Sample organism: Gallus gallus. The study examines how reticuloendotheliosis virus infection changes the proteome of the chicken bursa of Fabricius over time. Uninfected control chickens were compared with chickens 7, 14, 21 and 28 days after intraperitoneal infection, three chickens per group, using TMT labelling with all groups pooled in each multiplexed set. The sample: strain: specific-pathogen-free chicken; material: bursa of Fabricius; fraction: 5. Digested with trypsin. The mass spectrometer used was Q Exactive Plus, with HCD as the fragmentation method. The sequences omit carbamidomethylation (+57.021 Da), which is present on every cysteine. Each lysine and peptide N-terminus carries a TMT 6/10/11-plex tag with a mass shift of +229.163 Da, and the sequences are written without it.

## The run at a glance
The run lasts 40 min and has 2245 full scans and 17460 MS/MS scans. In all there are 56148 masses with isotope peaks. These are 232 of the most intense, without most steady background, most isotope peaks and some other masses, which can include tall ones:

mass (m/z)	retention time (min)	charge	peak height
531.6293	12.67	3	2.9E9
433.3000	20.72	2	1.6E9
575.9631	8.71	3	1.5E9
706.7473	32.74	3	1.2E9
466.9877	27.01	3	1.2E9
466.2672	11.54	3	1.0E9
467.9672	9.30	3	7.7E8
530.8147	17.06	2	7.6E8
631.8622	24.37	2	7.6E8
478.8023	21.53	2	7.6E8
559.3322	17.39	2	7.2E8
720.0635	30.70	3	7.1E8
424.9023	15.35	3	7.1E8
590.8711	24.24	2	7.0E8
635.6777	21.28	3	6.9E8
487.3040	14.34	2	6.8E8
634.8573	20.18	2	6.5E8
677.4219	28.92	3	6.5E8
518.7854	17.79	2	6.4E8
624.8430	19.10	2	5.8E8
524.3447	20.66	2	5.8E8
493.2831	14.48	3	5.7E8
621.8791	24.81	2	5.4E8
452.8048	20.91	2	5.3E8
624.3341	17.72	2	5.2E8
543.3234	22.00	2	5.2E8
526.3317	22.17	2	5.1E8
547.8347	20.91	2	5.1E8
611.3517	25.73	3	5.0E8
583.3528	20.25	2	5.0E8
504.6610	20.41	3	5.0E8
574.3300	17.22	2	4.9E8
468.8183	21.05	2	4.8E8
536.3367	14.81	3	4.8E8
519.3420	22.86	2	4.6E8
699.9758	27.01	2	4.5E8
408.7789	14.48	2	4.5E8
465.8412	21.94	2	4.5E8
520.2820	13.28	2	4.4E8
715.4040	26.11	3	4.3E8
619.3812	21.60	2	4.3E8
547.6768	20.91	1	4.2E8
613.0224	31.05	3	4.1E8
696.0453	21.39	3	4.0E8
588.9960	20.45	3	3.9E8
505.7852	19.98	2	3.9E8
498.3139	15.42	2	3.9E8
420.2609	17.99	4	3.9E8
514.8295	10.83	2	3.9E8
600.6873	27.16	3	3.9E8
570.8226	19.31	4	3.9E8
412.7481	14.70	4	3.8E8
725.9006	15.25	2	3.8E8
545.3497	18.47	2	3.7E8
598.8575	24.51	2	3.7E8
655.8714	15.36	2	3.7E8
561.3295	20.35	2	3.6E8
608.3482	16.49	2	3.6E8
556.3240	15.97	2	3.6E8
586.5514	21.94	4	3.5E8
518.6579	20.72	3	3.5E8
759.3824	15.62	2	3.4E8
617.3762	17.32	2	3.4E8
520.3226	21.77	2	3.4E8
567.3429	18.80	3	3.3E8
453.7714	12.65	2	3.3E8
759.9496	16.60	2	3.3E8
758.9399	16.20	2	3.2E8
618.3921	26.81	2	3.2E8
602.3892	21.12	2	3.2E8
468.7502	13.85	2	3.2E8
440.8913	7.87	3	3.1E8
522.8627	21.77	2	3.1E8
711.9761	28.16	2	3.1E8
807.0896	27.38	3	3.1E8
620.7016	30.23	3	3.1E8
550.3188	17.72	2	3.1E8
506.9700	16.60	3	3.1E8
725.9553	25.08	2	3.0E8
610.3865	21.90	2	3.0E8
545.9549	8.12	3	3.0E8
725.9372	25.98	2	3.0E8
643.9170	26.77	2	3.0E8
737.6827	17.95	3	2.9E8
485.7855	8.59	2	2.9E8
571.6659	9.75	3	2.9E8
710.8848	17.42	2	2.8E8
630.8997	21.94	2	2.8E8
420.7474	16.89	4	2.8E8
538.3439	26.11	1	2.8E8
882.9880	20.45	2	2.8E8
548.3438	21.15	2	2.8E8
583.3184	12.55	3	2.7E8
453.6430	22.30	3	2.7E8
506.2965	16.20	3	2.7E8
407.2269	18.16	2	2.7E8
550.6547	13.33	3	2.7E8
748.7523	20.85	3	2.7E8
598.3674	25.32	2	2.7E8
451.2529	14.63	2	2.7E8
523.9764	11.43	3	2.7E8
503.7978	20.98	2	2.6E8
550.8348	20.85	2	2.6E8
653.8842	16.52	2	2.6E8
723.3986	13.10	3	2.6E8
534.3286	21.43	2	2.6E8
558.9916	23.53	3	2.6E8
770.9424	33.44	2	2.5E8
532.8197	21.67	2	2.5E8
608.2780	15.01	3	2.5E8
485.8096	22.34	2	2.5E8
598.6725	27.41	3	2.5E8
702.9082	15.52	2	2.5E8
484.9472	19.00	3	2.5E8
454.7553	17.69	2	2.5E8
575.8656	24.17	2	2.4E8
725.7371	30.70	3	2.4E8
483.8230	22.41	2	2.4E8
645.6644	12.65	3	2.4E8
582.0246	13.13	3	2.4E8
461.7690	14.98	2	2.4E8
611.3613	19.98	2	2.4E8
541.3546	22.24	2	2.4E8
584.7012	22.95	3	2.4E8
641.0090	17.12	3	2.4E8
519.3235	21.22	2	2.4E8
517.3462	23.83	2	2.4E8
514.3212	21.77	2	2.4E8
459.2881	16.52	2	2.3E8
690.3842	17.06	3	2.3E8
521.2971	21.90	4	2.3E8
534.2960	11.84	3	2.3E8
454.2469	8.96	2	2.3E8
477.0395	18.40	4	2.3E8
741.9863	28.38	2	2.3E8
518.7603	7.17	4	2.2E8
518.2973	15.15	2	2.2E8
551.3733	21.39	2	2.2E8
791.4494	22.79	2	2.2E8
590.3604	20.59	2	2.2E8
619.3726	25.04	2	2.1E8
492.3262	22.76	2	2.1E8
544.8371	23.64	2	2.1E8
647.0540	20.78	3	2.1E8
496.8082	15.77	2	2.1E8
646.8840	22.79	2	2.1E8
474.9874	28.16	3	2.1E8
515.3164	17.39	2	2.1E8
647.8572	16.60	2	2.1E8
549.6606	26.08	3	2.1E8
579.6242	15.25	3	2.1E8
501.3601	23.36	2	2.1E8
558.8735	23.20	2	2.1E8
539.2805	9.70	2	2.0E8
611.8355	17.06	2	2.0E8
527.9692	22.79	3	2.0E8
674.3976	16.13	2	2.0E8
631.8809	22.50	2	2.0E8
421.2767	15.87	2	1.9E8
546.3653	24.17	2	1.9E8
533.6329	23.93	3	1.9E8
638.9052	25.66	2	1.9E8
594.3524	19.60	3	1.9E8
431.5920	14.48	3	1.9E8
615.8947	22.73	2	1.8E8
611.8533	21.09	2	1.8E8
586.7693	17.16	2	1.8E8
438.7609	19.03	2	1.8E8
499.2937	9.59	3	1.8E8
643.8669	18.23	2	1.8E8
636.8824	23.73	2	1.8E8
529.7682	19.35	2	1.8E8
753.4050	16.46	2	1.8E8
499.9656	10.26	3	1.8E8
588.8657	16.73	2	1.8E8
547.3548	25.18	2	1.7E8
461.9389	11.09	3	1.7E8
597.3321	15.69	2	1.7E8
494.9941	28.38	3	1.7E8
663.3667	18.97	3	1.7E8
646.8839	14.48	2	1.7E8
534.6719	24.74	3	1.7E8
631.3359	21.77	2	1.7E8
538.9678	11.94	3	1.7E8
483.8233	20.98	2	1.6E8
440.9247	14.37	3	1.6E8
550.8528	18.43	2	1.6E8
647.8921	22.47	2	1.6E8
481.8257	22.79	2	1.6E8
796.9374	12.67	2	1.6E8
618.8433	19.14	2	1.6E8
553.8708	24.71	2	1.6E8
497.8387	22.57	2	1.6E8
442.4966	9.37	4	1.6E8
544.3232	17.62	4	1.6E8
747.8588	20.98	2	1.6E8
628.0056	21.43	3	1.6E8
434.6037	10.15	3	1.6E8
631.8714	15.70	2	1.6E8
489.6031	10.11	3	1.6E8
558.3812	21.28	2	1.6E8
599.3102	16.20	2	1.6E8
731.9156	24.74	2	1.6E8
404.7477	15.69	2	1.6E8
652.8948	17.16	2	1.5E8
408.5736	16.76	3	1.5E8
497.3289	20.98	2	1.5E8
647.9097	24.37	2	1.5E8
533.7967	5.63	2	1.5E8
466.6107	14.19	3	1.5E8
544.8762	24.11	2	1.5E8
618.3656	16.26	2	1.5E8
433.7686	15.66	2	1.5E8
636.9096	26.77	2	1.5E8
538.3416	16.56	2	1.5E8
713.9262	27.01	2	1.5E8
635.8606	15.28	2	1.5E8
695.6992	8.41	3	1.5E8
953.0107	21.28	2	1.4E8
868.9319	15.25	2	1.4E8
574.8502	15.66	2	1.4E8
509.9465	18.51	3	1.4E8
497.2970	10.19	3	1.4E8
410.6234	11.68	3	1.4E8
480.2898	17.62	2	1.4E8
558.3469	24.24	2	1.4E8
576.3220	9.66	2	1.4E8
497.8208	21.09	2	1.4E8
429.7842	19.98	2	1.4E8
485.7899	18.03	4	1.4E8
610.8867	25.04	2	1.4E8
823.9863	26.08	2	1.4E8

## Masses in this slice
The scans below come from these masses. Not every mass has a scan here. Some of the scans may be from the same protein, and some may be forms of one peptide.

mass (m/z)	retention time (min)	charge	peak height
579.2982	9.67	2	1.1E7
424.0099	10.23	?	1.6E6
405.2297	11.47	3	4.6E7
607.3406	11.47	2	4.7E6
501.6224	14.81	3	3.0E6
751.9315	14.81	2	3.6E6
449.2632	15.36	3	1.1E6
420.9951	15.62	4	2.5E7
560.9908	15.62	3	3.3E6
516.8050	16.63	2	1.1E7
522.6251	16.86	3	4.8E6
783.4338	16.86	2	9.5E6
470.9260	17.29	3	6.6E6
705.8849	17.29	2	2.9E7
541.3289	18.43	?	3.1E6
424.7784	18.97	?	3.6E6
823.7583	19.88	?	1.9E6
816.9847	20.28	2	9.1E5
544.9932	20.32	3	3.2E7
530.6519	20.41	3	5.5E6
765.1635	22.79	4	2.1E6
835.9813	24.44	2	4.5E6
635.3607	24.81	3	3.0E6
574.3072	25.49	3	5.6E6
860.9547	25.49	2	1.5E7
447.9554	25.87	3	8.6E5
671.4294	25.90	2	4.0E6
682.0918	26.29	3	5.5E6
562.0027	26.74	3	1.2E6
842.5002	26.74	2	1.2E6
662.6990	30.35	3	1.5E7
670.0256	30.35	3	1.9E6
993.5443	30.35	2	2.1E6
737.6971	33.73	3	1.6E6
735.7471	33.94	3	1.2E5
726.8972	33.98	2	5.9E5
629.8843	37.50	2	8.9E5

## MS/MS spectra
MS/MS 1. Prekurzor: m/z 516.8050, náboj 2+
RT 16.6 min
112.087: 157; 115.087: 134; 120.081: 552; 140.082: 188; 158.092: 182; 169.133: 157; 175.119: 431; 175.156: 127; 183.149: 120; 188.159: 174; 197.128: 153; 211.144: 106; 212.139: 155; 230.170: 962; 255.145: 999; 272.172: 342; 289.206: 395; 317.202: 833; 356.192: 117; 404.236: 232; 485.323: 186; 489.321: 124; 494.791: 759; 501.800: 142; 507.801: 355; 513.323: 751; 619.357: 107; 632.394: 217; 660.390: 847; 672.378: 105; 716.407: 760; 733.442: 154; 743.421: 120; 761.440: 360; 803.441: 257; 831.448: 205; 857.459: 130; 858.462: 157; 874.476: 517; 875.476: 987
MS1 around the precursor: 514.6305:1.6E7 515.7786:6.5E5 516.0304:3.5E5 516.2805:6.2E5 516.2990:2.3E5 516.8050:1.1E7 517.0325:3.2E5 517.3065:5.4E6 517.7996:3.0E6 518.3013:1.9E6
Call: SPVFTPR
Estimated probability: 99%
From: Vav guanine nucleotide exchange factor 2 (VAV2, A0A8V1AAH7)
Matched peaks:
y1: 175.119
y2: 272.172
y5: 619.357
y6: 716.407
b1: 317.202
b3: 513.323
b4: 660.390
b5: 761.440
y1-NH3: 158.092
y2-NH3: 255.145
y3-NH3: 356.192
a1: 289.206
a3: 485.323
a4: 632.394
a5: 733.442
prec-H2O++: 507.801
internal PV-CO: 169.133
internal PV: 197.128
imm. R-NH3: 112.087
imm. F: 120.081
tag ion: 230.170

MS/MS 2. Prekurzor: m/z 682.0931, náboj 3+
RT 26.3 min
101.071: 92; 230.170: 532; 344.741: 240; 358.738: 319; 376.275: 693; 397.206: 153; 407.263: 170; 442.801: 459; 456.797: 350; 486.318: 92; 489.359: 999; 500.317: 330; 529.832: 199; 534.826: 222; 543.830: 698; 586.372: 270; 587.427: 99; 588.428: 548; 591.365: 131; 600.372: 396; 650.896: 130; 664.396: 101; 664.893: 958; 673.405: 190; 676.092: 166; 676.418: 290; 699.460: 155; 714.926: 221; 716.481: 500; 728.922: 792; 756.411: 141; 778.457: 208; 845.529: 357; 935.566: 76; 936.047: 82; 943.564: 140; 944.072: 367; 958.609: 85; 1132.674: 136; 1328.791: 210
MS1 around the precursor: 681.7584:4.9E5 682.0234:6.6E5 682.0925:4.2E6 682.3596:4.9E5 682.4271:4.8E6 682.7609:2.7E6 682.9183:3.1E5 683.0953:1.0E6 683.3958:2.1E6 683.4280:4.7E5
Call: KEPVSSLEQVLK
Estimated probability: 99%
From: Mitochondrial carrier homolog 2 (Mtch2, Q9PVL6)
Matched peaks:
y1: 376.275
y2: 489.359
y3: 588.428
y5: 845.529
y6: 958.609
y8: 1132.674
b1: 587.427
b2++: 358.738
b3++: 407.263
b4++: 456.797
b5++: 500.317
b6++: 543.830
b7++: 600.372
b8: 1328.791
b8++: 664.893
b9++: 728.922
b10++: 778.457
y4-NH3: 699.460
b6-H2O++: 534.826
b7-H2O++: 591.365
prec-H2O+++: 676.092
prec-NH3+++: 676.418
imm. Q: 101.071
tag ion: 230.170

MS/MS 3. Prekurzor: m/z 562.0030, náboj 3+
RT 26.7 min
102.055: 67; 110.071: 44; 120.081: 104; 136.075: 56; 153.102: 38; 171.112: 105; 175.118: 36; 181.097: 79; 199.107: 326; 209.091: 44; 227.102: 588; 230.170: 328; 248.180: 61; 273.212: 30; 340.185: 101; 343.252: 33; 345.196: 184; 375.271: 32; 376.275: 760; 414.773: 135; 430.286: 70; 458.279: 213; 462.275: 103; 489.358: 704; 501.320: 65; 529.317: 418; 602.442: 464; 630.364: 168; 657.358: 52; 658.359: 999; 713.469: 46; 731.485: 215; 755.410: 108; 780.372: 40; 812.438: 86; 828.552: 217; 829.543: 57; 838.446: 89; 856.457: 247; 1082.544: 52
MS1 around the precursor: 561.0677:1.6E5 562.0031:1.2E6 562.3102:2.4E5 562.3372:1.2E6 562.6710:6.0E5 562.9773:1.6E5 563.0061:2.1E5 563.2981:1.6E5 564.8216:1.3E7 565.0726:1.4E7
Call: DLAEPTPEILK
Estimated probability: 99%
From: Cathepsin D (CTSD, Q05744)
Matched peaks:
y1: 376.275
y2: 489.358
y3: 602.442
y4: 731.485
y5++: 414.773
b1: 345.196
b2: 458.279
b3: 529.317
b4: 658.359
b5: 755.410
b6: 856.457
b8: 1082.544
y4-H2O: 713.469
b6-H2O: 838.446
a2: 430.286
a3: 501.320
a4: 630.364
internal PT-CO: 171.112
internal PT-H2O: 181.097
internal PT: 199.107
internal EP-H2O: 209.091
internal EP: 227.102
internal PEI: 340.185
imm. E: 102.055
tag ion: 230.170

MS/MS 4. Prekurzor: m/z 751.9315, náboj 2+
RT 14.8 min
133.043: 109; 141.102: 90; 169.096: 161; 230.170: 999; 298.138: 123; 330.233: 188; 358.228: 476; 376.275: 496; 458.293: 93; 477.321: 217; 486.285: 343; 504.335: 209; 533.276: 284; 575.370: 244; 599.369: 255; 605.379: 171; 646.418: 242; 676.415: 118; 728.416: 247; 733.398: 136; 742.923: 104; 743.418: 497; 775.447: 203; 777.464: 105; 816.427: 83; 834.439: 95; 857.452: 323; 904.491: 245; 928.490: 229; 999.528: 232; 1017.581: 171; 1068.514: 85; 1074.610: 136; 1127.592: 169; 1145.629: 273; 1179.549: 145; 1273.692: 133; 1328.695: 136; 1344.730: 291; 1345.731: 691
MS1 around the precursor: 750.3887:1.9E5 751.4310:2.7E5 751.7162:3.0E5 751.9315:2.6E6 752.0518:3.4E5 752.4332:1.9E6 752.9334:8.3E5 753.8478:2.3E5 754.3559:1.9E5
Call: QQLEEAAQK
Estimated probability: 99%
From: Nucleoprotein TPR (TPR, A0A8V0ZIK0)
Matched peaks:
y1: 376.275
y2: 504.335
y3: 575.370
y4: 646.418
y5: 775.447
y6: 904.491
y7: 1017.581
y8: 1145.629
b1: 358.228
b2: 486.285
b3: 599.369
b4: 728.416
b5: 857.452
b6: 928.490
b7: 999.528
b8: 1127.592
a1: 330.233
a2: 458.293
prec-H2O++: 742.923
prec-NH3++: 743.418
tag ion: 230.170
Likely interfering peptide: STDLSTCGQPAETAQTK, charge 3, m/z 751.72; its peaks: y2 477.321, b3 533.276, y3 605.379, y4 676.415, y5 777.464, b6 834.439, b9 1179.549

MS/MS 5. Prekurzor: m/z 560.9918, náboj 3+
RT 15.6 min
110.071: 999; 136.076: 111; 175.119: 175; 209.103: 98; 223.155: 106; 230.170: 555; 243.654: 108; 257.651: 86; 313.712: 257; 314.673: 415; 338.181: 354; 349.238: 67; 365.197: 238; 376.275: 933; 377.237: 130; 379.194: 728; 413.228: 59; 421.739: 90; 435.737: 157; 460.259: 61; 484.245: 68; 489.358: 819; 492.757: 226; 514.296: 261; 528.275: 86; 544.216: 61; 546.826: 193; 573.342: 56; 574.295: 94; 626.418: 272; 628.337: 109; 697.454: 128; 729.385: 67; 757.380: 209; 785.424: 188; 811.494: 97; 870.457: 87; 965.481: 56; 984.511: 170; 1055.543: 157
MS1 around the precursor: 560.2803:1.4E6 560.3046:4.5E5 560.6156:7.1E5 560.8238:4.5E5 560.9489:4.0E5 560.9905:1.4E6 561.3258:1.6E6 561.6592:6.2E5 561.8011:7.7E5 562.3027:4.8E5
Call: FHNELNAHIK
Estimated probability: 99%
From: Nucleoprotein TPR (TPR, A0A8V0ZIK0)
Matched peaks:
y1: 376.275
y2: 489.358
y3: 626.418
y3++: 313.712
y4: 697.454
y5: 811.494
b1: 377.237
b2: 514.296
b2++: 257.651
b3: 628.337
b3++: 314.673
b4: 757.380
b4++: 379.194
b5: 870.457
b5++: 435.737
b6: 984.511
b6++: 492.757
b7: 1055.543
b7++: 528.275
b6-NH3++: 484.245
a4: 729.385
internal AH: 209.103
imm. H: 110.071
tag ion: 230.170

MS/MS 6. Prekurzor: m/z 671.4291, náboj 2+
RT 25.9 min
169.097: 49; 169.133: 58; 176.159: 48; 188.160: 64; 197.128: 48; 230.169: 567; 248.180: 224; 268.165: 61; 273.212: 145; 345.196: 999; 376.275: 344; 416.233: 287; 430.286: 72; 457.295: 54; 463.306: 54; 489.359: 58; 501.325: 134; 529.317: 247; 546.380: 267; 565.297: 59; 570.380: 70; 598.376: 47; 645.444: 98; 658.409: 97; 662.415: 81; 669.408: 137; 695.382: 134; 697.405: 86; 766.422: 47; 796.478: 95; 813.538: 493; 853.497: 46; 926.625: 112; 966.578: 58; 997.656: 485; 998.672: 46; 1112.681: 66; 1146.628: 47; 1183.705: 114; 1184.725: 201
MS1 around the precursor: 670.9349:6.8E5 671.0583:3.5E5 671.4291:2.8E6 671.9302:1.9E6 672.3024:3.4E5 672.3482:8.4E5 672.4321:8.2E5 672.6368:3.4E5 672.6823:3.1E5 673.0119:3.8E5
Call: DALVQPLK
Estimated probability: 95%
From: Replication factor C subunit 1 (RFC1, A0A8V0YSN6)
Matched peaks:
y1: 376.275
y2: 489.359
y5: 813.538
y6: 926.625
y7: 997.656
b1: 345.196
b2: 416.233
b3: 529.317
b6: 853.497
b7: 966.578
a3: 501.325
tag ion: 230.169
Likely interfering peptide: SLPAAPVPSPVAPAPAPSR, charge 3, m/z 671.06; its peaks: b2 430.286, b4 598.376, b5 669.408, y7 695.382, y8 766.422, y12 1146.628

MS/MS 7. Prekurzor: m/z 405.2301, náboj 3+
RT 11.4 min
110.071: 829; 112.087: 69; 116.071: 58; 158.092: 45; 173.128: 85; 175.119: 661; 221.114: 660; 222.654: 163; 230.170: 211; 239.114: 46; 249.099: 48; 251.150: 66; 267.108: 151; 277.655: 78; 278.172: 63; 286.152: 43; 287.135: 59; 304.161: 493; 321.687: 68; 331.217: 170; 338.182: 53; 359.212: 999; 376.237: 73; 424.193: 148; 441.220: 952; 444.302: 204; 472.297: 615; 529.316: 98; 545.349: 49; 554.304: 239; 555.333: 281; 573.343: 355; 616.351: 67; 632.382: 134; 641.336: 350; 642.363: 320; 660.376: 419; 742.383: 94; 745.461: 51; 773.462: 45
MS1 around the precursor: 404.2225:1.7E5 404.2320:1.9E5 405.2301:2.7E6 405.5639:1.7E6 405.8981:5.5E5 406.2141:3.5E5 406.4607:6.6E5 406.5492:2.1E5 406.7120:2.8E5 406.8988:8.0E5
Call: EITSLHER
Estimated probability: 99%
From: Nucleoprotein TPR (TPR, A0A8V0ZIK0)
Matched peaks:
y1: 175.119
y2: 304.161
y3: 441.220
y3++: 221.114
y4: 554.304
y4++: 277.655
y5: 641.336
y6: 742.383
b1: 359.212
b2: 472.297
b3: 573.343
b4: 660.376
b5: 773.462
y1-NH3: 158.092
y2-H2O: 286.152
y2-NH3: 287.135
y3-NH3: 424.193
b3-H2O: 555.333
b4-H2O: 642.363
a1: 331.217
a2: 444.302
a3: 545.349
a4: 632.382
a5: 745.461
internal HE-CO: 239.114
internal HE-H2O: 249.099
internal LH: 251.150
internal HE: 267.108
internal SLH: 338.182
imm. H: 110.071
imm. R-NH3: 112.087
tag ion: 230.170

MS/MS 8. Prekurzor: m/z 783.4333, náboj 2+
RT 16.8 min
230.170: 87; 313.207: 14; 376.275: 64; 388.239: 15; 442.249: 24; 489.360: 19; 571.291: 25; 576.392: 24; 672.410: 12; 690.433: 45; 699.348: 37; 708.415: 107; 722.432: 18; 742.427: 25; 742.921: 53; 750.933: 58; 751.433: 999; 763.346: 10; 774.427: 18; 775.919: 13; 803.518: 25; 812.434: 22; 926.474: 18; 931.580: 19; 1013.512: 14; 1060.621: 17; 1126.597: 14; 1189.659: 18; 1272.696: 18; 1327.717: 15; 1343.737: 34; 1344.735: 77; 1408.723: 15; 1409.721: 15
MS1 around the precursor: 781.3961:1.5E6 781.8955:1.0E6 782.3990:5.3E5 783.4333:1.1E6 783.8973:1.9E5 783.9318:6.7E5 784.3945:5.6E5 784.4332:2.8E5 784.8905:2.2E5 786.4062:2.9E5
Call: M(ox)EEQINSLK
Estimated probability: 90%
From: Nucleoprotein TPR (TPR, A0A8V0ZIK0)
Matched peaks:
y1: 376.275
y2: 489.360
y3: 576.392
y4: 690.433
y5: 803.518
y6: 931.580
y7: 1060.621
y8: 1189.659
b4: 763.346
b2-CH4SO: 442.249
b3-CH4SO: 571.291
b4-CH4SO: 699.348
b5-CH4SO: 812.434
b6-CH4SO: 926.474
b7-CH4SO: 1013.512
b8-CH4SO: 1126.597
prec-CH4SO++: 751.433
prec-H2O++: 774.427
tag ion: 230.170

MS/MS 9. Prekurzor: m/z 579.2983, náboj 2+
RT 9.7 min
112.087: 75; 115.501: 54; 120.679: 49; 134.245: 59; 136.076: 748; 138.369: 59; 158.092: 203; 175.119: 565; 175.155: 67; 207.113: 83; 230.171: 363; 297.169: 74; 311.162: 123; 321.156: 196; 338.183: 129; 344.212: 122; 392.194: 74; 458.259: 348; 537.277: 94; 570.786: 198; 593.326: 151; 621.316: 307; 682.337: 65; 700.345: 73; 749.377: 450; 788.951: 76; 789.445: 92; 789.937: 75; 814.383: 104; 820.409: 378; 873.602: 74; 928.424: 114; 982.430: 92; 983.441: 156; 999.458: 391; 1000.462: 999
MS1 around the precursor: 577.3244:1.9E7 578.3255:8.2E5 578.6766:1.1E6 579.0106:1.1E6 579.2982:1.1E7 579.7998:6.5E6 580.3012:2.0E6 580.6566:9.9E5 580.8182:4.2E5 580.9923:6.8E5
Call: NNYQAYR
Estimated probability: 99%
From: Replication factor C subunit 1 (RFC1, A0A8V0YSN6)
Matched peaks:
y1: 175.119
y2: 338.183
y4: 537.277
y5: 700.345
y6: 814.383
b1: 344.212
b2: 458.259
b3: 621.316
b4: 749.377
b5: 820.409
y1-NH3: 158.092
y2-NH3: 321.156
y3-NH3: 392.194
a3: 593.326
prec-NH3++: 570.786
imm. R-NH3: 112.087
imm. Y: 136.076
tag ion: 230.171

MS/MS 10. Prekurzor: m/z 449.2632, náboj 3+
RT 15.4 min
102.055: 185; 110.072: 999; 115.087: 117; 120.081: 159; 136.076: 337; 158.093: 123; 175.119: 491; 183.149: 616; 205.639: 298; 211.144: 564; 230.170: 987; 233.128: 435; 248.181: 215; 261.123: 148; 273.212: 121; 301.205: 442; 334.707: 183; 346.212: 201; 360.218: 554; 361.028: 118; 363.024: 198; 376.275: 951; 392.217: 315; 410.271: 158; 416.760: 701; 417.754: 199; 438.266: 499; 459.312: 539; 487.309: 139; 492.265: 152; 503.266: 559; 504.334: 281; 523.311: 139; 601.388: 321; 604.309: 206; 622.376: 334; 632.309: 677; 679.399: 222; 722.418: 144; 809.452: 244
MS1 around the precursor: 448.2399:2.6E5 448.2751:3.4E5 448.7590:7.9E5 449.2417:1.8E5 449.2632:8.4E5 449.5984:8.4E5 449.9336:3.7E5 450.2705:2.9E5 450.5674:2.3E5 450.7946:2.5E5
Call: SADELPQK
Estimated probability: 80%
Alternatives: another sequence or form (prob. 20%)
Matched peaks:
y1: 376.275
y2: 504.334
y3: 601.388
b3: 503.266
b4: 632.309
y2-NH3: 487.309
imm. E: 102.055
tag ion: 230.170

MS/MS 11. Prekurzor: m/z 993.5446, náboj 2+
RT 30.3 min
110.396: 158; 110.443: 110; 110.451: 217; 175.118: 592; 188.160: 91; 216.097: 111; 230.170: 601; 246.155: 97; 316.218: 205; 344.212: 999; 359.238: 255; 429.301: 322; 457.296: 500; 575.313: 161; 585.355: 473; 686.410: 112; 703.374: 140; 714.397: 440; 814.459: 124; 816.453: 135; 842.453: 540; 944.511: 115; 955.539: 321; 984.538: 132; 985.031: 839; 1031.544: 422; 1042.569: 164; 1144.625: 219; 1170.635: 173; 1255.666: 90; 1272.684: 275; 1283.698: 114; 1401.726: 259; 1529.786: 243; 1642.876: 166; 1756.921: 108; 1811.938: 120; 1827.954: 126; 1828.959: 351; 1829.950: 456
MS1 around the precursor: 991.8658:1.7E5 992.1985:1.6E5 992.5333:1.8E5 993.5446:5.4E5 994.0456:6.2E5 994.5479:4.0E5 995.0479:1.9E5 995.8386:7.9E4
Call: NLQEQISQLQSELAR
Estimated probability: 99%
From: Nucleoprotein TPR (TPR, A0A8V0ZIK0)
Matched peaks:
y1: 175.118
y2: 246.155
y3: 359.238
y5: 575.313
y6: 703.374
y7: 816.453
y8: 944.511
y9: 1031.544
y10: 1144.625
y11: 1272.684
y12: 1401.726
y13: 1529.786
y14: 1642.876
b1: 344.212
b2: 457.296
b3: 585.355
b4: 714.397
b5: 842.453
b6: 955.539
b7: 1042.569
b8: 1170.635
y11-NH3: 1255.666
a1: 316.218
a2: 429.301
a5: 814.459
prec-H2O++: 984.538
prec-NH3++: 985.031
internal SQ: 216.097
tag ion: 230.170

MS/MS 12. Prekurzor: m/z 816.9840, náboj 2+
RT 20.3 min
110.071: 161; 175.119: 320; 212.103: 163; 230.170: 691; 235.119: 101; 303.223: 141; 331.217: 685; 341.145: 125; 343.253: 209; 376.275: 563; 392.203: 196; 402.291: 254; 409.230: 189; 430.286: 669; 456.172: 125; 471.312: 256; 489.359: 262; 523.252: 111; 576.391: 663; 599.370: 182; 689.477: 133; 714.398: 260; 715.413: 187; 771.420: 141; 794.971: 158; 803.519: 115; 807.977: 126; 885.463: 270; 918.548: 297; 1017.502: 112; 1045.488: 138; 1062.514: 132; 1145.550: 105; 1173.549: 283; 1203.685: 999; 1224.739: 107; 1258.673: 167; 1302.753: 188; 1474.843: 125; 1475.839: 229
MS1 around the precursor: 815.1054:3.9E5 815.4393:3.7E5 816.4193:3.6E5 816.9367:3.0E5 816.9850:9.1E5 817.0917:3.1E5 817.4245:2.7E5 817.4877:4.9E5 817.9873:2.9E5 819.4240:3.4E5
Call: TVPSTPTLVVPHR
Estimated probability: 90%
From: Nucleoprotein TPR (TPR, A0A8V0ZIK0)
Matched peaks:
y1: 175.119
y3: 409.230
y8: 918.548
y11: 1203.685
y12: 1302.753
b1: 331.217
b2: 430.286
b5: 715.413
b10: 1224.739
y3-NH3: 392.203
a1: 303.223
a2: 402.291
prec-H2O++: 807.977
internal PH: 235.119
imm. H: 110.071
tag ion: 230.170

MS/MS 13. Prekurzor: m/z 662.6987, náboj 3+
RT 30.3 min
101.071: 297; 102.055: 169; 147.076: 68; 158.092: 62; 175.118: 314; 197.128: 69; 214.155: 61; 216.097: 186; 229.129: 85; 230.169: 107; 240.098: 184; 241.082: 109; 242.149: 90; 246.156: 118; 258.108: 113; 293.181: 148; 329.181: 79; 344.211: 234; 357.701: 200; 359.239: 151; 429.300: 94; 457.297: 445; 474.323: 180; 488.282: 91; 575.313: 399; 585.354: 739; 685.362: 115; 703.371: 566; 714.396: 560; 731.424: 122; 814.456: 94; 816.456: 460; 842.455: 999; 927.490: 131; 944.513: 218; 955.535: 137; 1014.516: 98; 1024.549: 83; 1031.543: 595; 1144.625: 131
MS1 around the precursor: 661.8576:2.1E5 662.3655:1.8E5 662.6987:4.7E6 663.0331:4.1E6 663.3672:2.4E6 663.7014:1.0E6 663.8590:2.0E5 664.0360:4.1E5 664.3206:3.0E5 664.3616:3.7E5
The same neutral mass as scan 11, in a different charge state and at about the same time. The peaks in common include scan 11's y2, y3, y5, y6, y7, y8, y9 and y10.
Call: NLQEQISQLQSELAR
Estimated probability: 99%
From: Nucleoprotein TPR (TPR, A0A8V0ZIK0)
Matched peaks:
y1: 175.118
y2: 246.156
y3: 359.239
y4: 488.282
y5: 575.313
y6: 703.371
y7: 816.456
y8: 944.513
y9: 1031.543
y10: 1144.625
b1: 344.211
b2: 457.297
b3: 585.354
b4: 714.396
b5: 842.455
b6: 955.535
y1-NH3: 158.092
y2-NH3: 229.129
y6-H2O: 685.362
y8-NH3: 927.490
y9-NH3: 1014.516
a2: 429.300
a5: 814.456
internal LQ-CO: 214.155
internal SQ: 216.097
internal QE-H2O: 240.098
internal LQ: 242.149
internal QE: 258.108
internal QIS: 329.181
imm. Q: 101.071
imm. E: 102.055
tag ion: 230.169

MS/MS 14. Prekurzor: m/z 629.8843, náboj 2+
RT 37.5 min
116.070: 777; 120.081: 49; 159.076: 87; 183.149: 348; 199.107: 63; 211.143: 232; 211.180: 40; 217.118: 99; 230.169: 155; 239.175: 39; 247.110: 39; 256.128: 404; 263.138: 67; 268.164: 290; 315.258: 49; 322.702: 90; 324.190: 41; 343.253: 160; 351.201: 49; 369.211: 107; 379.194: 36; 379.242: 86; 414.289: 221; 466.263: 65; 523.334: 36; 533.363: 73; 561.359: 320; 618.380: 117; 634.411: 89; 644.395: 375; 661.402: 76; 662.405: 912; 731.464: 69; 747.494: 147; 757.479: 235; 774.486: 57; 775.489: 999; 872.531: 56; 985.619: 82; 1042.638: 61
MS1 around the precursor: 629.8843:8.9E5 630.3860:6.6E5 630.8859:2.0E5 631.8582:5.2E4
Call: LAFTLPLGTP
Estimated probability: 99%
From: Gamma-secretase subunit PEN-2 (PSENEN, A0A8V0X5P8)
Matched peaks:
y1: 116.070
y2: 217.118
b1: 343.253
b2: 414.289
b3: 561.359
b4: 662.405
b5: 775.489
b6: 872.531
b7: 985.619
b8: 1042.638
y2-H2O: 199.107
y3-H2O: 256.128
y4-H2O: 369.211
y5-H2O: 466.263
b4-H2O: 644.395
b5-H2O: 757.479
a1: 315.258
a3: 533.363
a4: 634.411
a5: 747.494
internal GT: 159.076
internal LP-CO: 183.149
internal LP: 211.143
internal PLG: 268.164
imm. F: 120.081
tag ion: 230.169

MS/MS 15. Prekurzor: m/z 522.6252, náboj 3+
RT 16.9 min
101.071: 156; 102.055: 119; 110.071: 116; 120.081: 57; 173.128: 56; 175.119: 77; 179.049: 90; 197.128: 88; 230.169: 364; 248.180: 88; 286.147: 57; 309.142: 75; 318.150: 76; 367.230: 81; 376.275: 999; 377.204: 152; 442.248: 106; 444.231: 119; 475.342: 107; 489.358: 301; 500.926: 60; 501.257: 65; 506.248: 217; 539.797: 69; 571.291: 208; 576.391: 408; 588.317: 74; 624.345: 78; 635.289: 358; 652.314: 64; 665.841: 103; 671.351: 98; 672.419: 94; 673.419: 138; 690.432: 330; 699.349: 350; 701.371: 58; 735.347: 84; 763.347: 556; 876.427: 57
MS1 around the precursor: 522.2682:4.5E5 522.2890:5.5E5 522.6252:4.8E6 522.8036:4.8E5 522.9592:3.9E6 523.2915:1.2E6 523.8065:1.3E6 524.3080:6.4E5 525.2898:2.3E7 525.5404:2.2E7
The same neutral mass as scan 8, in a different charge state and at about the same time. Recurring here: scan 8's b4, y1, y2, y3 and y4.
Call: M(ox)EEQINSLK
Estimated probability: 99%
From: Nucleoprotein TPR (TPR, A0A8V0ZIK0)
Matched peaks:
y1: 376.275
y2: 489.358
y3: 576.391
y4: 690.432
b1: 377.204
b2: 506.248
b3: 635.289
b4: 763.347
b5: 876.427
y4-H2O: 672.419
b2-CH4SO: 442.248
b3-CH4SO: 571.291
b4-CH4SO: 699.349
a4: 735.347
imm. Q: 101.071
imm. E: 102.055
tag ion: 230.169

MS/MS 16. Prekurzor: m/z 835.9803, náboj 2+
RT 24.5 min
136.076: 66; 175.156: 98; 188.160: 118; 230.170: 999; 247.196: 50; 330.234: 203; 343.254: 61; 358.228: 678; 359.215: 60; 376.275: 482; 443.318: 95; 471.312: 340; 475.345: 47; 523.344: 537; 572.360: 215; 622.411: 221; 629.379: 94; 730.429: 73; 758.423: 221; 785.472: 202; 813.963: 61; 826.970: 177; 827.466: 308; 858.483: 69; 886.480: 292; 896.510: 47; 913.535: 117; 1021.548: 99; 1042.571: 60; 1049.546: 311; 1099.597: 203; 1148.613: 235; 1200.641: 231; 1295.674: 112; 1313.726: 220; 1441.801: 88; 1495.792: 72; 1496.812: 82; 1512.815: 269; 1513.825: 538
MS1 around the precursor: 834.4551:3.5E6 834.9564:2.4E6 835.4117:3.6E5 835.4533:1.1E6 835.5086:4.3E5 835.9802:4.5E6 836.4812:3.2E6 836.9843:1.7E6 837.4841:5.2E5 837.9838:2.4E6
Call: QLTGEQYVFK
Estimated probability: 99%
From: Cathepsin D (CTSD, Q05744)
Matched peaks:
y1: 376.275
y2: 523.344
y3: 622.411
y4: 785.472
y5: 913.535
y6: 1042.571
y7: 1099.597
y8: 1200.641
y9: 1313.726
b1: 358.228
b2: 471.312
b3: 572.360
b4: 629.379
b5: 758.423
b6: 886.480
b7: 1049.546
b8: 1148.613
b9: 1295.674
y5-NH3: 896.510
a1: 330.234
a2: 443.318
a5: 730.429
a6: 858.483
a7: 1021.548
prec-H2O++: 826.970
prec-NH3++: 827.466
imm. Y: 136.076
tag ion: 230.170

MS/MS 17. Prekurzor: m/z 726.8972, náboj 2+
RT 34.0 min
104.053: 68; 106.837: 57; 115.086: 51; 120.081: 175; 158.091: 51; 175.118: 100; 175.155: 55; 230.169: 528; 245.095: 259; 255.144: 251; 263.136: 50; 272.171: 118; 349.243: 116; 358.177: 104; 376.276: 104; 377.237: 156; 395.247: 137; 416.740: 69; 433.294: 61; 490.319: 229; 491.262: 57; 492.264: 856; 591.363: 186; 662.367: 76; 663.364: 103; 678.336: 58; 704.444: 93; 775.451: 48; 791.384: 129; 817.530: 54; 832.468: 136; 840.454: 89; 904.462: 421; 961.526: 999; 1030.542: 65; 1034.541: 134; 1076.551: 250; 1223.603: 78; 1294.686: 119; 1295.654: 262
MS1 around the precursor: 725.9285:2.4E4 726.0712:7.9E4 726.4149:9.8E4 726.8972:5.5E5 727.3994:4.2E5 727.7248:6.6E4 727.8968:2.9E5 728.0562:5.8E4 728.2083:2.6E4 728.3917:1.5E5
Call: FDGILGMAFPR
Estimated probability: 99%
From: Cathepsin D (CTSD, Q05744)
Matched peaks:
y1: 175.118
y2: 272.171
y6: 678.336
y9: 961.526
y10: 1076.551
b1: 377.237
b2: 492.264
b4: 662.367
b5: 775.451
b6: 832.468
b8: 1034.541
y1-NH3: 158.091
y2-NH3: 255.144
a1: 349.243
imm. M: 104.053
imm. F: 120.081
tag ion: 230.169

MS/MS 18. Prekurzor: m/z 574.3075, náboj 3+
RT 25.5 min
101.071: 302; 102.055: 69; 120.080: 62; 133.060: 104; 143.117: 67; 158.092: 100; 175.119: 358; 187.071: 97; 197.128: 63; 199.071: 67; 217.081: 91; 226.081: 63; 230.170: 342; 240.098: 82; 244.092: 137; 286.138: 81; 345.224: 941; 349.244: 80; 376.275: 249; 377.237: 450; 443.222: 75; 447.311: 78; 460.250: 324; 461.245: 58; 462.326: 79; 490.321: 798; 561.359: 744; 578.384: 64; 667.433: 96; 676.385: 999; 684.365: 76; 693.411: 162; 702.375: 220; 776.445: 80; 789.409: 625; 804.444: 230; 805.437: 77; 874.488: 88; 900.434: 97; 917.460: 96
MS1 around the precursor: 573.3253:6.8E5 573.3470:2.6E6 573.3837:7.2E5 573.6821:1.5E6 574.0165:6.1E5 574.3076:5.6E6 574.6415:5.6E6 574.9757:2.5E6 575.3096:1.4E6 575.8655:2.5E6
Call: FLADQQSEIDGLR
Estimated probability: 99%
From: Nucleoprotein TPR (TPR, A0A8V0ZIK0)
Matched peaks:
y1: 175.119
y3: 345.224
y4: 460.250
y6: 702.375
y7: 789.409
y8: 917.460
b1: 377.237
b2: 490.321
b3: 561.359
b4: 676.385
b5: 804.444
y1-NH3: 158.092
y4-NH3: 443.222
y6-H2O: 684.365
y8-NH3: 900.434
a1: 349.244
a2: 462.326
a5: 776.445
internal AD: 187.071
internal SE-H2O: 199.071
internal SE: 217.081
internal DQ: 244.092
internal IDG: 286.138
imm. Q: 101.071
imm. E: 102.055
imm. F: 120.080
tag ion: 230.170

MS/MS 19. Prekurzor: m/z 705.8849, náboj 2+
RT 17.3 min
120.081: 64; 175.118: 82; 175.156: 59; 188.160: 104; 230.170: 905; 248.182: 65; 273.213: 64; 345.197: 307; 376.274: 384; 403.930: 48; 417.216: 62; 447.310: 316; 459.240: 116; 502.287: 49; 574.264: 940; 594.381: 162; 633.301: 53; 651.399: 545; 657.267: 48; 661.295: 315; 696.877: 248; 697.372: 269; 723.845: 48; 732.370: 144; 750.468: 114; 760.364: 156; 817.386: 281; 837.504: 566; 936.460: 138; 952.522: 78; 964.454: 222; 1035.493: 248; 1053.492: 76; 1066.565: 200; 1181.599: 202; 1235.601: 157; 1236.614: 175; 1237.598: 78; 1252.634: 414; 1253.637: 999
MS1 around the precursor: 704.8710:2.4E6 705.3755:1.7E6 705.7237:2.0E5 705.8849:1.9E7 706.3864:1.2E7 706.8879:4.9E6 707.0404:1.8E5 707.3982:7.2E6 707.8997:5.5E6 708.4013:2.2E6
Call: DNDSVGFAK
Estimated probability: 99%
From: Cathepsin D (CTSD, Q05744)
Matched peaks:
y1: 376.274
y2: 447.310
y3: 594.381
y4: 651.399
y5: 750.468
y6: 837.504
y7: 952.522
y8: 1066.565
b1: 345.197
b2: 459.240
b3: 574.264
b4: 661.295
b5: 760.364
b6: 817.386
b7: 964.454
b8: 1035.493
a4: 633.301
a5: 732.370
a7: 936.460
prec-H2O++: 696.877
prec-NH3++: 697.372
imm. F: 120.081
tag ion: 230.170

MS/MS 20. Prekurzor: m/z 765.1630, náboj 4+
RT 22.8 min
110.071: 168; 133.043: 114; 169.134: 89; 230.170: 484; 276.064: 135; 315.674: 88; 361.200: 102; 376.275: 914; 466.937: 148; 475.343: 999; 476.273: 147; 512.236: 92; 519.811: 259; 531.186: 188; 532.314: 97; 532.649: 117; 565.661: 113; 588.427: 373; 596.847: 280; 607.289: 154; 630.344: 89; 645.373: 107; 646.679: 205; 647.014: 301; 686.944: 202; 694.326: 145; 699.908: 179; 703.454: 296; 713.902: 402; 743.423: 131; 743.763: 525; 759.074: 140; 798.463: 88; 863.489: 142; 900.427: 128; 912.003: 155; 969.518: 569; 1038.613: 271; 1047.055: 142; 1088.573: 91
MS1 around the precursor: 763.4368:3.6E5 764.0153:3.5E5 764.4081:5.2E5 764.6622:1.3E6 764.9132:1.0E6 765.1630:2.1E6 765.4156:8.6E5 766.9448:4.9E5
Call: ERDVPVLPGPHPVAEDPGTCDIVK at M+2
Estimated probability: 99%
From: Palmitoyltransferase (ZDHHC13, A0A8V0ZFK7)
Matched peaks:
y1: 376.275
y2: 475.343
y3: 588.427
y4: 703.454
y5: 863.489
b3: 630.344
b3++: 315.674
b7: 1038.613
b7++: 519.811
b9++: 596.847
b10++: 645.373
b11++: 713.902
b11+++: 476.273
b15++: 912.003
b16++: 969.518
b16+++: 646.679
b19-NH3++: 1088.573
internal CD: 276.064
internal PVAED: 512.236
internal PGTCD: 531.186
imm. H: 110.071
imm. C(cam): 133.043
tag ion: 230.170
b16+++ iso1: 647.014

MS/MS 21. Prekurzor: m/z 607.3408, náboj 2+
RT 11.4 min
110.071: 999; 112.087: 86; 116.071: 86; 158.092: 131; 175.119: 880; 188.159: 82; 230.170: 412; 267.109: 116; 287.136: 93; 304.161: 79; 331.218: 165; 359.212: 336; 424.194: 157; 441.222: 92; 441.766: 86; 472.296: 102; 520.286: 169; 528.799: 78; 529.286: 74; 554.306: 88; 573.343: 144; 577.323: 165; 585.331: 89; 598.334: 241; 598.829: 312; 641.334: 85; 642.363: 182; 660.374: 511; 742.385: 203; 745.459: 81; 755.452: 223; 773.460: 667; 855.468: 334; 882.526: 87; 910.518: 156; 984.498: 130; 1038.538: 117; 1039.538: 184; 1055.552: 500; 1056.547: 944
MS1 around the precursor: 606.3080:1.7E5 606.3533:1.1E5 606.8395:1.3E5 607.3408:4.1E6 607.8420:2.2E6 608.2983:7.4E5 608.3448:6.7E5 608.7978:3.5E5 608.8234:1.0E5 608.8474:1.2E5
Same neutral mass as scan 7, in a different charge state and at about the same time. Shared peaks include that scan's b4, b5, y1, y2, y3, y4, y5 and y6.
Call: EITSLHER
Estimated probability: 99%
From: Nucleoprotein TPR (TPR, A0A8V0ZIK0)
Matched peaks:
y1: 175.119
y2: 304.161
y3: 441.222
y4: 554.306
y5: 641.334
y6: 742.385
y7: 855.468
b1: 359.212
b2: 472.296
b3: 573.343
b4: 660.374
b5: 773.460
b6: 910.518
b7++: 520.286
y1-NH3: 158.092
y2-NH3: 287.136
y3-NH3: 424.194
b4-H2O: 642.363
b5-H2O: 755.452
a1: 331.218
a5: 745.459
a6: 882.526
prec-H2O++: 598.334
prec-NH3++: 598.829
internal HE: 267.109
imm. H: 110.071
imm. R-NH3: 112.087
tag ion: 230.170

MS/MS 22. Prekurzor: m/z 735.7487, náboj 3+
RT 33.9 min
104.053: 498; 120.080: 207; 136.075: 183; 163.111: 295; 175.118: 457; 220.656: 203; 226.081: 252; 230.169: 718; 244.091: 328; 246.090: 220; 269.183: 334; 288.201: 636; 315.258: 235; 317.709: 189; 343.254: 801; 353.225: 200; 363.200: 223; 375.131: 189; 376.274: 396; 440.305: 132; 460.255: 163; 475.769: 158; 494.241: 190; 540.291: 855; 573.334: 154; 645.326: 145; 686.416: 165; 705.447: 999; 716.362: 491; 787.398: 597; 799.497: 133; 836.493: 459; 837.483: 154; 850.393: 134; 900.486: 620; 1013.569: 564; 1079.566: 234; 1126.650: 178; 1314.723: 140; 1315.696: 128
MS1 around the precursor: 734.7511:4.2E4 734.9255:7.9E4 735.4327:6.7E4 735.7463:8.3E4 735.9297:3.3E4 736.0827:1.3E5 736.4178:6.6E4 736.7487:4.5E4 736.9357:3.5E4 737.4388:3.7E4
Call: IPPPAMNEIILAANQDIR
Estimated probability: 99%
From: Replication factor C subunit 1 (RFC1, A0A8V0YSN6)
Matched peaks:
y1: 175.118
y2: 288.201
y5: 645.326
y6: 716.362
y7: 787.398
y8: 900.486
y9: 1013.569
y10: 1126.650
b1: 343.254
b2: 440.305
b5: 705.447
b6: 836.493
b8: 1079.566
a1: 315.258
internal NE-H2O: 226.081
internal NE: 244.091
internal MN: 246.090
internal PPPA: 363.200
internal MNE: 375.131
internal PPPAM: 494.241
imm. M: 104.053
tag ion: 230.169

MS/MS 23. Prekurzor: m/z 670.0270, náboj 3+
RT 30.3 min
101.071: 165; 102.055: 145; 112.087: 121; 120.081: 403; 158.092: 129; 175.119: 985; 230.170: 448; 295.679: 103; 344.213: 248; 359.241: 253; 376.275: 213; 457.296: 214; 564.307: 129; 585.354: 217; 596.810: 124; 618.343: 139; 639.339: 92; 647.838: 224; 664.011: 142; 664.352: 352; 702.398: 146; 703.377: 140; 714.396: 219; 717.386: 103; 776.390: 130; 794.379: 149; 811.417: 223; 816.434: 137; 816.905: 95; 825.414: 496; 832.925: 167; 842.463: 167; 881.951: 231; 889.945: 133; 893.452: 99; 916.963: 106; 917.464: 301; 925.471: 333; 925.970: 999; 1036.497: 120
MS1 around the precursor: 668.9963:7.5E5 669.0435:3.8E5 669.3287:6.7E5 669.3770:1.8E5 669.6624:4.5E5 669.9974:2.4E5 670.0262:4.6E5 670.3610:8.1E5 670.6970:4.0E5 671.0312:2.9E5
Call: unassigned

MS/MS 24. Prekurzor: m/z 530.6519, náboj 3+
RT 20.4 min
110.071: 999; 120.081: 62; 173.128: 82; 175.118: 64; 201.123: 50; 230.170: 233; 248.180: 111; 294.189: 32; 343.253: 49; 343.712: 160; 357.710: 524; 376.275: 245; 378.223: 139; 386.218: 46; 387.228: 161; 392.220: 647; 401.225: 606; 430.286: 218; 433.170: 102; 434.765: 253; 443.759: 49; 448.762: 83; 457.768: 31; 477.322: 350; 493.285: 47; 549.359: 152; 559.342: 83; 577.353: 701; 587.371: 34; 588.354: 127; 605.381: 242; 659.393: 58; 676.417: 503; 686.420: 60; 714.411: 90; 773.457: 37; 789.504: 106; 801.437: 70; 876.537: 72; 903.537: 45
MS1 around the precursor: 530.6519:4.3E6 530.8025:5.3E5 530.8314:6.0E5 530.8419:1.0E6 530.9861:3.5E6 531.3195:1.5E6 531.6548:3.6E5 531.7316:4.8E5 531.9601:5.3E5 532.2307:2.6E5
Call: LSFHSIAQTK
Estimated probability: 99%
From: Vav guanine nucleotide exchange factor 2 (VAV2, A0A8V1AAH7)
Matched peaks:
y1: 376.275
y2: 477.322
y3: 605.381
y4: 676.417
y5: 789.504
y6: 876.537
b1: 343.253
b2: 430.286
b3: 577.353
b4: 714.411
b4++: 357.710
b5: 801.437
b5++: 401.225
b6++: 457.768
b7++: 493.285
y3-H2O: 587.371
y3-NH3: 588.354
y3-H2O++: 294.189
y4-NH3: 659.393
b3-H2O: 559.342
b5-H2O++: 392.220
b6-H2O++: 448.762
a3: 549.359
a4: 686.420
internal SI-CO: 173.128
internal SI: 201.123
imm. H: 110.071
imm. F: 120.081
tag ion: 230.170

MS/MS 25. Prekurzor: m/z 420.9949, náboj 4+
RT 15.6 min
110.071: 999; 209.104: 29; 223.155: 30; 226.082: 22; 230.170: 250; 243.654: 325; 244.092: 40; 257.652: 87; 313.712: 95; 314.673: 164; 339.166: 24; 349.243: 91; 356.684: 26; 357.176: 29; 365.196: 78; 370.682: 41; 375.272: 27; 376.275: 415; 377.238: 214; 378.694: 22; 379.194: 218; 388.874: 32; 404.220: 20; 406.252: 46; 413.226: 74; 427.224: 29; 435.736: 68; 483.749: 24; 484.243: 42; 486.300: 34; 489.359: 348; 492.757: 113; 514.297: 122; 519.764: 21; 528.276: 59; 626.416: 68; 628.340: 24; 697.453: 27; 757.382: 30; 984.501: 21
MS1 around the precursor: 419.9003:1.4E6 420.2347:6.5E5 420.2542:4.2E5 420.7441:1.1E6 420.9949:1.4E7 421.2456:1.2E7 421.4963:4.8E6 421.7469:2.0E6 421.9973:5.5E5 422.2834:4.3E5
Same neutral mass as scan 5, in a different charge state and at about the same time. The peaks in common include scan 5's b6, b6++, b7++, y1, y2, y3, y3++ and y4.
Call: FHNELNAHIK
Estimated probability: 99%
From: Nucleoprotein TPR (TPR, A0A8V0ZIK0)
Matched peaks:
y1: 376.275
y2: 489.359
y3: 626.416
y3++: 313.712
y4: 697.453
y5++: 406.252
b1: 377.238
b2: 514.297
b2++: 257.652
b3: 628.340
b3++: 314.673
b4: 757.382
b4++: 379.194
b5++: 435.736
b6: 984.501
b6++: 492.757
b7++: 528.276
b4-NH3++: 370.682
b5-NH3++: 427.224
b6-H2O++: 483.749
b6-NH3++: 484.243
b7-NH3++: 519.764
a1: 349.243
a2: 486.300
internal AH: 209.104
internal NE-H2O: 226.082
internal NE: 244.092
internal NEL-H2O: 339.166
internal NEL: 357.176
imm. H: 110.071
tag ion: 230.170

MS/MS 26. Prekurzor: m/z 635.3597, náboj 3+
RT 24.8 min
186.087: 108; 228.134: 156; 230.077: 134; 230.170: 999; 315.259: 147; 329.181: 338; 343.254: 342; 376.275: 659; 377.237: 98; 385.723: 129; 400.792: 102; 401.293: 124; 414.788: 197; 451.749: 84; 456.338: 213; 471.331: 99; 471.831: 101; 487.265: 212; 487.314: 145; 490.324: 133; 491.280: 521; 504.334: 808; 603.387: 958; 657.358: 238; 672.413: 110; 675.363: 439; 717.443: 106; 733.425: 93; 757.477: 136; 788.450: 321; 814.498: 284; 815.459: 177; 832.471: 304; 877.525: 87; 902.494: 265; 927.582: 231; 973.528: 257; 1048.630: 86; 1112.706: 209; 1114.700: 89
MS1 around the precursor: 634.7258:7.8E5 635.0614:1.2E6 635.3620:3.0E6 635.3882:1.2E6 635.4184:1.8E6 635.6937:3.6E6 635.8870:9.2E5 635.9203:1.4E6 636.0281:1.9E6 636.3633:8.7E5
Call: FNPSLNAVDNVQK
Estimated probability: 99%
From: Palmitoyltransferase (ZDHHC13, A0A8V0ZFK7)
Matched peaks:
y1: 376.275
y2: 504.334
y4: 717.443
y5: 832.471
b1: 377.237
b2: 491.280
b4: 675.363
b5: 788.450
b6: 902.494
b7: 973.528
b4-H2O: 657.358
internal NA: 186.087
internal LN: 228.134
internal DN: 230.077
tag ion: 230.170

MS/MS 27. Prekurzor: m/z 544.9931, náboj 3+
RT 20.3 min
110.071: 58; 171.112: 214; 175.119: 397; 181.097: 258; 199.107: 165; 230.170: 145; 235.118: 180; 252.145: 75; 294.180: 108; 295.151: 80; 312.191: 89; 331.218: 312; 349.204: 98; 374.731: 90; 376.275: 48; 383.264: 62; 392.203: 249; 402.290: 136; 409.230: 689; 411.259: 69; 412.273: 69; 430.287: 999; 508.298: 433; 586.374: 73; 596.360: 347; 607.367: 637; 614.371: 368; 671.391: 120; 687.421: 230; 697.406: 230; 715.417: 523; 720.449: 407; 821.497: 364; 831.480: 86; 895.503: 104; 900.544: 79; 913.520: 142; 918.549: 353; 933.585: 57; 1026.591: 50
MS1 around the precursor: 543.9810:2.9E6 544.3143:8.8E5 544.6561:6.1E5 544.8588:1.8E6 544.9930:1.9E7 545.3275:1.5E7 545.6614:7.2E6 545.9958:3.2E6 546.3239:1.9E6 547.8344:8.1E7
The same neutral mass as scan 12, in a different charge state and at about the same time. Shared peaks include that scan's b1, b2, b5, y1, y3 and y8.
Call: TVPSTPTLVVPHR
Estimated probability: 99%
From: Nucleoprotein TPR (TPR, A0A8V0ZIK0)
Matched peaks:
y1: 175.119
y3: 409.230
y4: 508.298
y5: 607.367
y6: 720.449
y7: 821.497
y8: 918.549
b1: 331.218
b2: 430.287
b4: 614.371
b5: 715.417
b7: 913.520
y2-NH3: 295.151
y3-NH3: 392.203
y8-H2O: 900.544
b2-H2O: 412.273
b4-H2O: 596.360
b5-H2O: 697.406
b7-H2O: 895.503
a2: 402.290
a4: 586.374
a5: 687.421
internal TP-CO: 171.112
internal TP-H2O: 181.097
internal TP: 199.107
internal PH: 235.118
internal PTL-H2O: 294.180
internal PTL: 312.191
internal PTLV: 411.259
imm. H: 110.071
tag ion: 230.170

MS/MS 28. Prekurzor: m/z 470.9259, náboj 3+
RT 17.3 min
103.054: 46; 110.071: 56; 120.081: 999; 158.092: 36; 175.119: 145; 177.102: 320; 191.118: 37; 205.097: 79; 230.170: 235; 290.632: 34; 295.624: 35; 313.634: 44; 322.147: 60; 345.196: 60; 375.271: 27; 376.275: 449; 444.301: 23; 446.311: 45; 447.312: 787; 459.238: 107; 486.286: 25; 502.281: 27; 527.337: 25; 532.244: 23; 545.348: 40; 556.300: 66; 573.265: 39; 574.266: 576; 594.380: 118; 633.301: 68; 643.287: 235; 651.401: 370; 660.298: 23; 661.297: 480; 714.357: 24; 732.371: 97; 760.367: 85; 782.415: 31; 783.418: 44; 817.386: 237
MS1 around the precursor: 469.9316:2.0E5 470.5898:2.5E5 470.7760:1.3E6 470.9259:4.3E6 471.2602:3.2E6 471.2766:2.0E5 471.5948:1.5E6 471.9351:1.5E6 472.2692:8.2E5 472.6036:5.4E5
The same neutral mass as scan 19, at another charge and at about the same time. The peaks in common include scan 19's b3, b4, b5, b6, y1, y2, y3 and y4.
Call: DNDSVGFAK
Estimated probability: 99%
From: Cathepsin D (CTSD, Q05744)
Matched peaks:
y1: 376.275
y2: 447.312
y3: 594.380
y4: 651.401
b1: 345.196
b2: 459.238
b3: 574.266
b4: 661.297
b5: 760.367
b6: 817.386
b4-H2O: 643.287
a4: 633.301
a5: 732.371
internal GF-CO: 177.102
internal GF: 205.097
imm. F: 120.081
tag ion: 230.170

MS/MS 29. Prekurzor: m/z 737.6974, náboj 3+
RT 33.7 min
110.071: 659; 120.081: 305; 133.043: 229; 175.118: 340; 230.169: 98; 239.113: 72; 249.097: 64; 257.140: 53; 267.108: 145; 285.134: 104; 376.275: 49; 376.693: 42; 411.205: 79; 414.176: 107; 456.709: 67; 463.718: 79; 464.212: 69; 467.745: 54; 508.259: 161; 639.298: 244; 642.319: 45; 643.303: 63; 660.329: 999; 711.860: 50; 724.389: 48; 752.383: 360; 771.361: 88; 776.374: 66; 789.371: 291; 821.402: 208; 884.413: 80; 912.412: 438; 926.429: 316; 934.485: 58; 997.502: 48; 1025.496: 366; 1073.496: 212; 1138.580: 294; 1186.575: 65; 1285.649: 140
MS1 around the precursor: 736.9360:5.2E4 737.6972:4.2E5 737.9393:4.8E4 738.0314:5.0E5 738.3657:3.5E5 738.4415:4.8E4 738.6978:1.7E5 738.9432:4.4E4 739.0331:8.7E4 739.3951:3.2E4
Call: YDMLCLLFHEPVSSDR
Estimated probability: 99%
From: Calsequestrin-2 (CASQ2, P19204)
Matched peaks:
y1: 175.118
y4: 464.212
y6: 660.329
y7: 789.371
y8: 926.429
y8++: 463.718
y9: 1073.496
y10: 1186.575
b2: 508.259
b3: 639.298
b4: 752.383
b5: 912.412
b6: 1025.496
b7: 1138.580
b8: 1285.649
b9++: 711.860
b10++: 776.374
y6-H2O: 642.319
y6-NH3: 643.303
y7-H2O: 771.361
a4: 724.389
a5: 884.413
a6: 997.502
internal HE-CO: 239.113
internal HE-H2O: 249.097
internal FH-CO: 257.140
internal HE: 267.108
internal FH: 285.134
internal FHE: 414.176
imm. H: 110.071
imm. F: 120.081
imm. C(cam): 133.043
tag ion: 230.169

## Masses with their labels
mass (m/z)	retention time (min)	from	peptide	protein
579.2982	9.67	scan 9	NNYQAYR	RFC1
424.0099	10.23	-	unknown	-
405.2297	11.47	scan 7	EITSLHER	TPR
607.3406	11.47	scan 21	EITSLHER	TPR
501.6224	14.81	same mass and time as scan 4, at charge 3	QQLEEAAQK	TPR
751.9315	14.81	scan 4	QQLEEAAQK	TPR
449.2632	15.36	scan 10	SADELPQK (uncertain)	-
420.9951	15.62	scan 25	FHNELNAHIK	TPR
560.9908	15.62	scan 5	FHNELNAHIK	TPR
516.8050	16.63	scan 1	SPVFTPR	VAV2
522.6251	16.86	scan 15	M(ox)EEQINSLK	TPR
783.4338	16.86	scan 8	M(ox)EEQINSLK	TPR
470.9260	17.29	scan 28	DNDSVGFAK	CTSD
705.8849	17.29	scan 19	DNDSVGFAK	CTSD
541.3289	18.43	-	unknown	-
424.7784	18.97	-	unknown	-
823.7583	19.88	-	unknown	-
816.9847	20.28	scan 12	TVPSTPTLVVPHR	TPR
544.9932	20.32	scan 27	TVPSTPTLVVPHR	TPR
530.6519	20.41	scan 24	LSFHSIAQTK	VAV2
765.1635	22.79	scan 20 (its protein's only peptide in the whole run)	ERDVPVLPGPHPVAEDPGTCDIVK at M+2	ZDHHC13 (rests on one peptide)
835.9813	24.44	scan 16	QLTGEQYVFK	CTSD
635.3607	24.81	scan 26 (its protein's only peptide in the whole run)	FNPSLNAVDNVQK	ZDHHC13 (rests on one peptide)
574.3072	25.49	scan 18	FLADQQSEIDGLR	TPR
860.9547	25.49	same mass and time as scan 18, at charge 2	FLADQQSEIDGLR	TPR
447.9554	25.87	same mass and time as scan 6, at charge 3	DALVQPLK	RFC1
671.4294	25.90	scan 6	DALVQPLK	RFC1
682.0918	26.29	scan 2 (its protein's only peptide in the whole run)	KEPVSSLEQVLK	Mtch2 (rests on one peptide)
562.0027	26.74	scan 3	DLAEPTPEILK	CTSD
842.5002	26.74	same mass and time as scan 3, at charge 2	DLAEPTPEILK	CTSD
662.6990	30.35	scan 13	NLQEQISQLQSELAR	TPR
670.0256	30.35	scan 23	unknown	-
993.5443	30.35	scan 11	NLQEQISQLQSELAR	TPR
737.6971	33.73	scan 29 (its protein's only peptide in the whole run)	YDMLCLLFHEPVSSDR	CASQ2 (rests on one peptide)
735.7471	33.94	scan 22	IPPPAMNEIILAANQDIR	RFC1
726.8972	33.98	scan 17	FDGILGMAFPR	CTSD
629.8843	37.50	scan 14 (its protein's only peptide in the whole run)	LAFTLPLGTP	PSENEN (rests on one peptide)

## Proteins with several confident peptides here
- Scans 1 and 24: 2 peptides of Vav guanine nucleotide exchange factor 2 (VAV2, A0A8V1AAH7). These scans cover residues 216-225 and 872-878 of its 940 residues.
- Scans 3, 16, 17, 19 and 28: 4 peptides of Cathepsin D (CTSD, Q05744). These scans cover residues 61-71, 183-193, 336-345 and 388-396 of its 398 residues.
- Scans 4, 5, 7, 8, 11, 12, 13, 15, 18, 21, 25 and 27: 7 peptides of Nucleoprotein TPR (TPR, A0A8V0ZIK0). These scans cover residues 114-126, 322-330, 361-370, 826-833, 1200-1208, 1603-1617 and 2223-2235 of its 2454 residues.
- Scans 6, 9 and 22: 3 peptides of Replication factor C subunit 1 (RFC1, A0A8V0YSN6). These scans cover residues 385-391, 801-818 and 1010-1017 of its 1158 residues.
- Scans 20 and 26: 2 peptides of Palmitoyltransferase (ZDHHC13, A0A8V0ZFK7). These scans cover residues 23-46 and 196-208 of its 610 residues.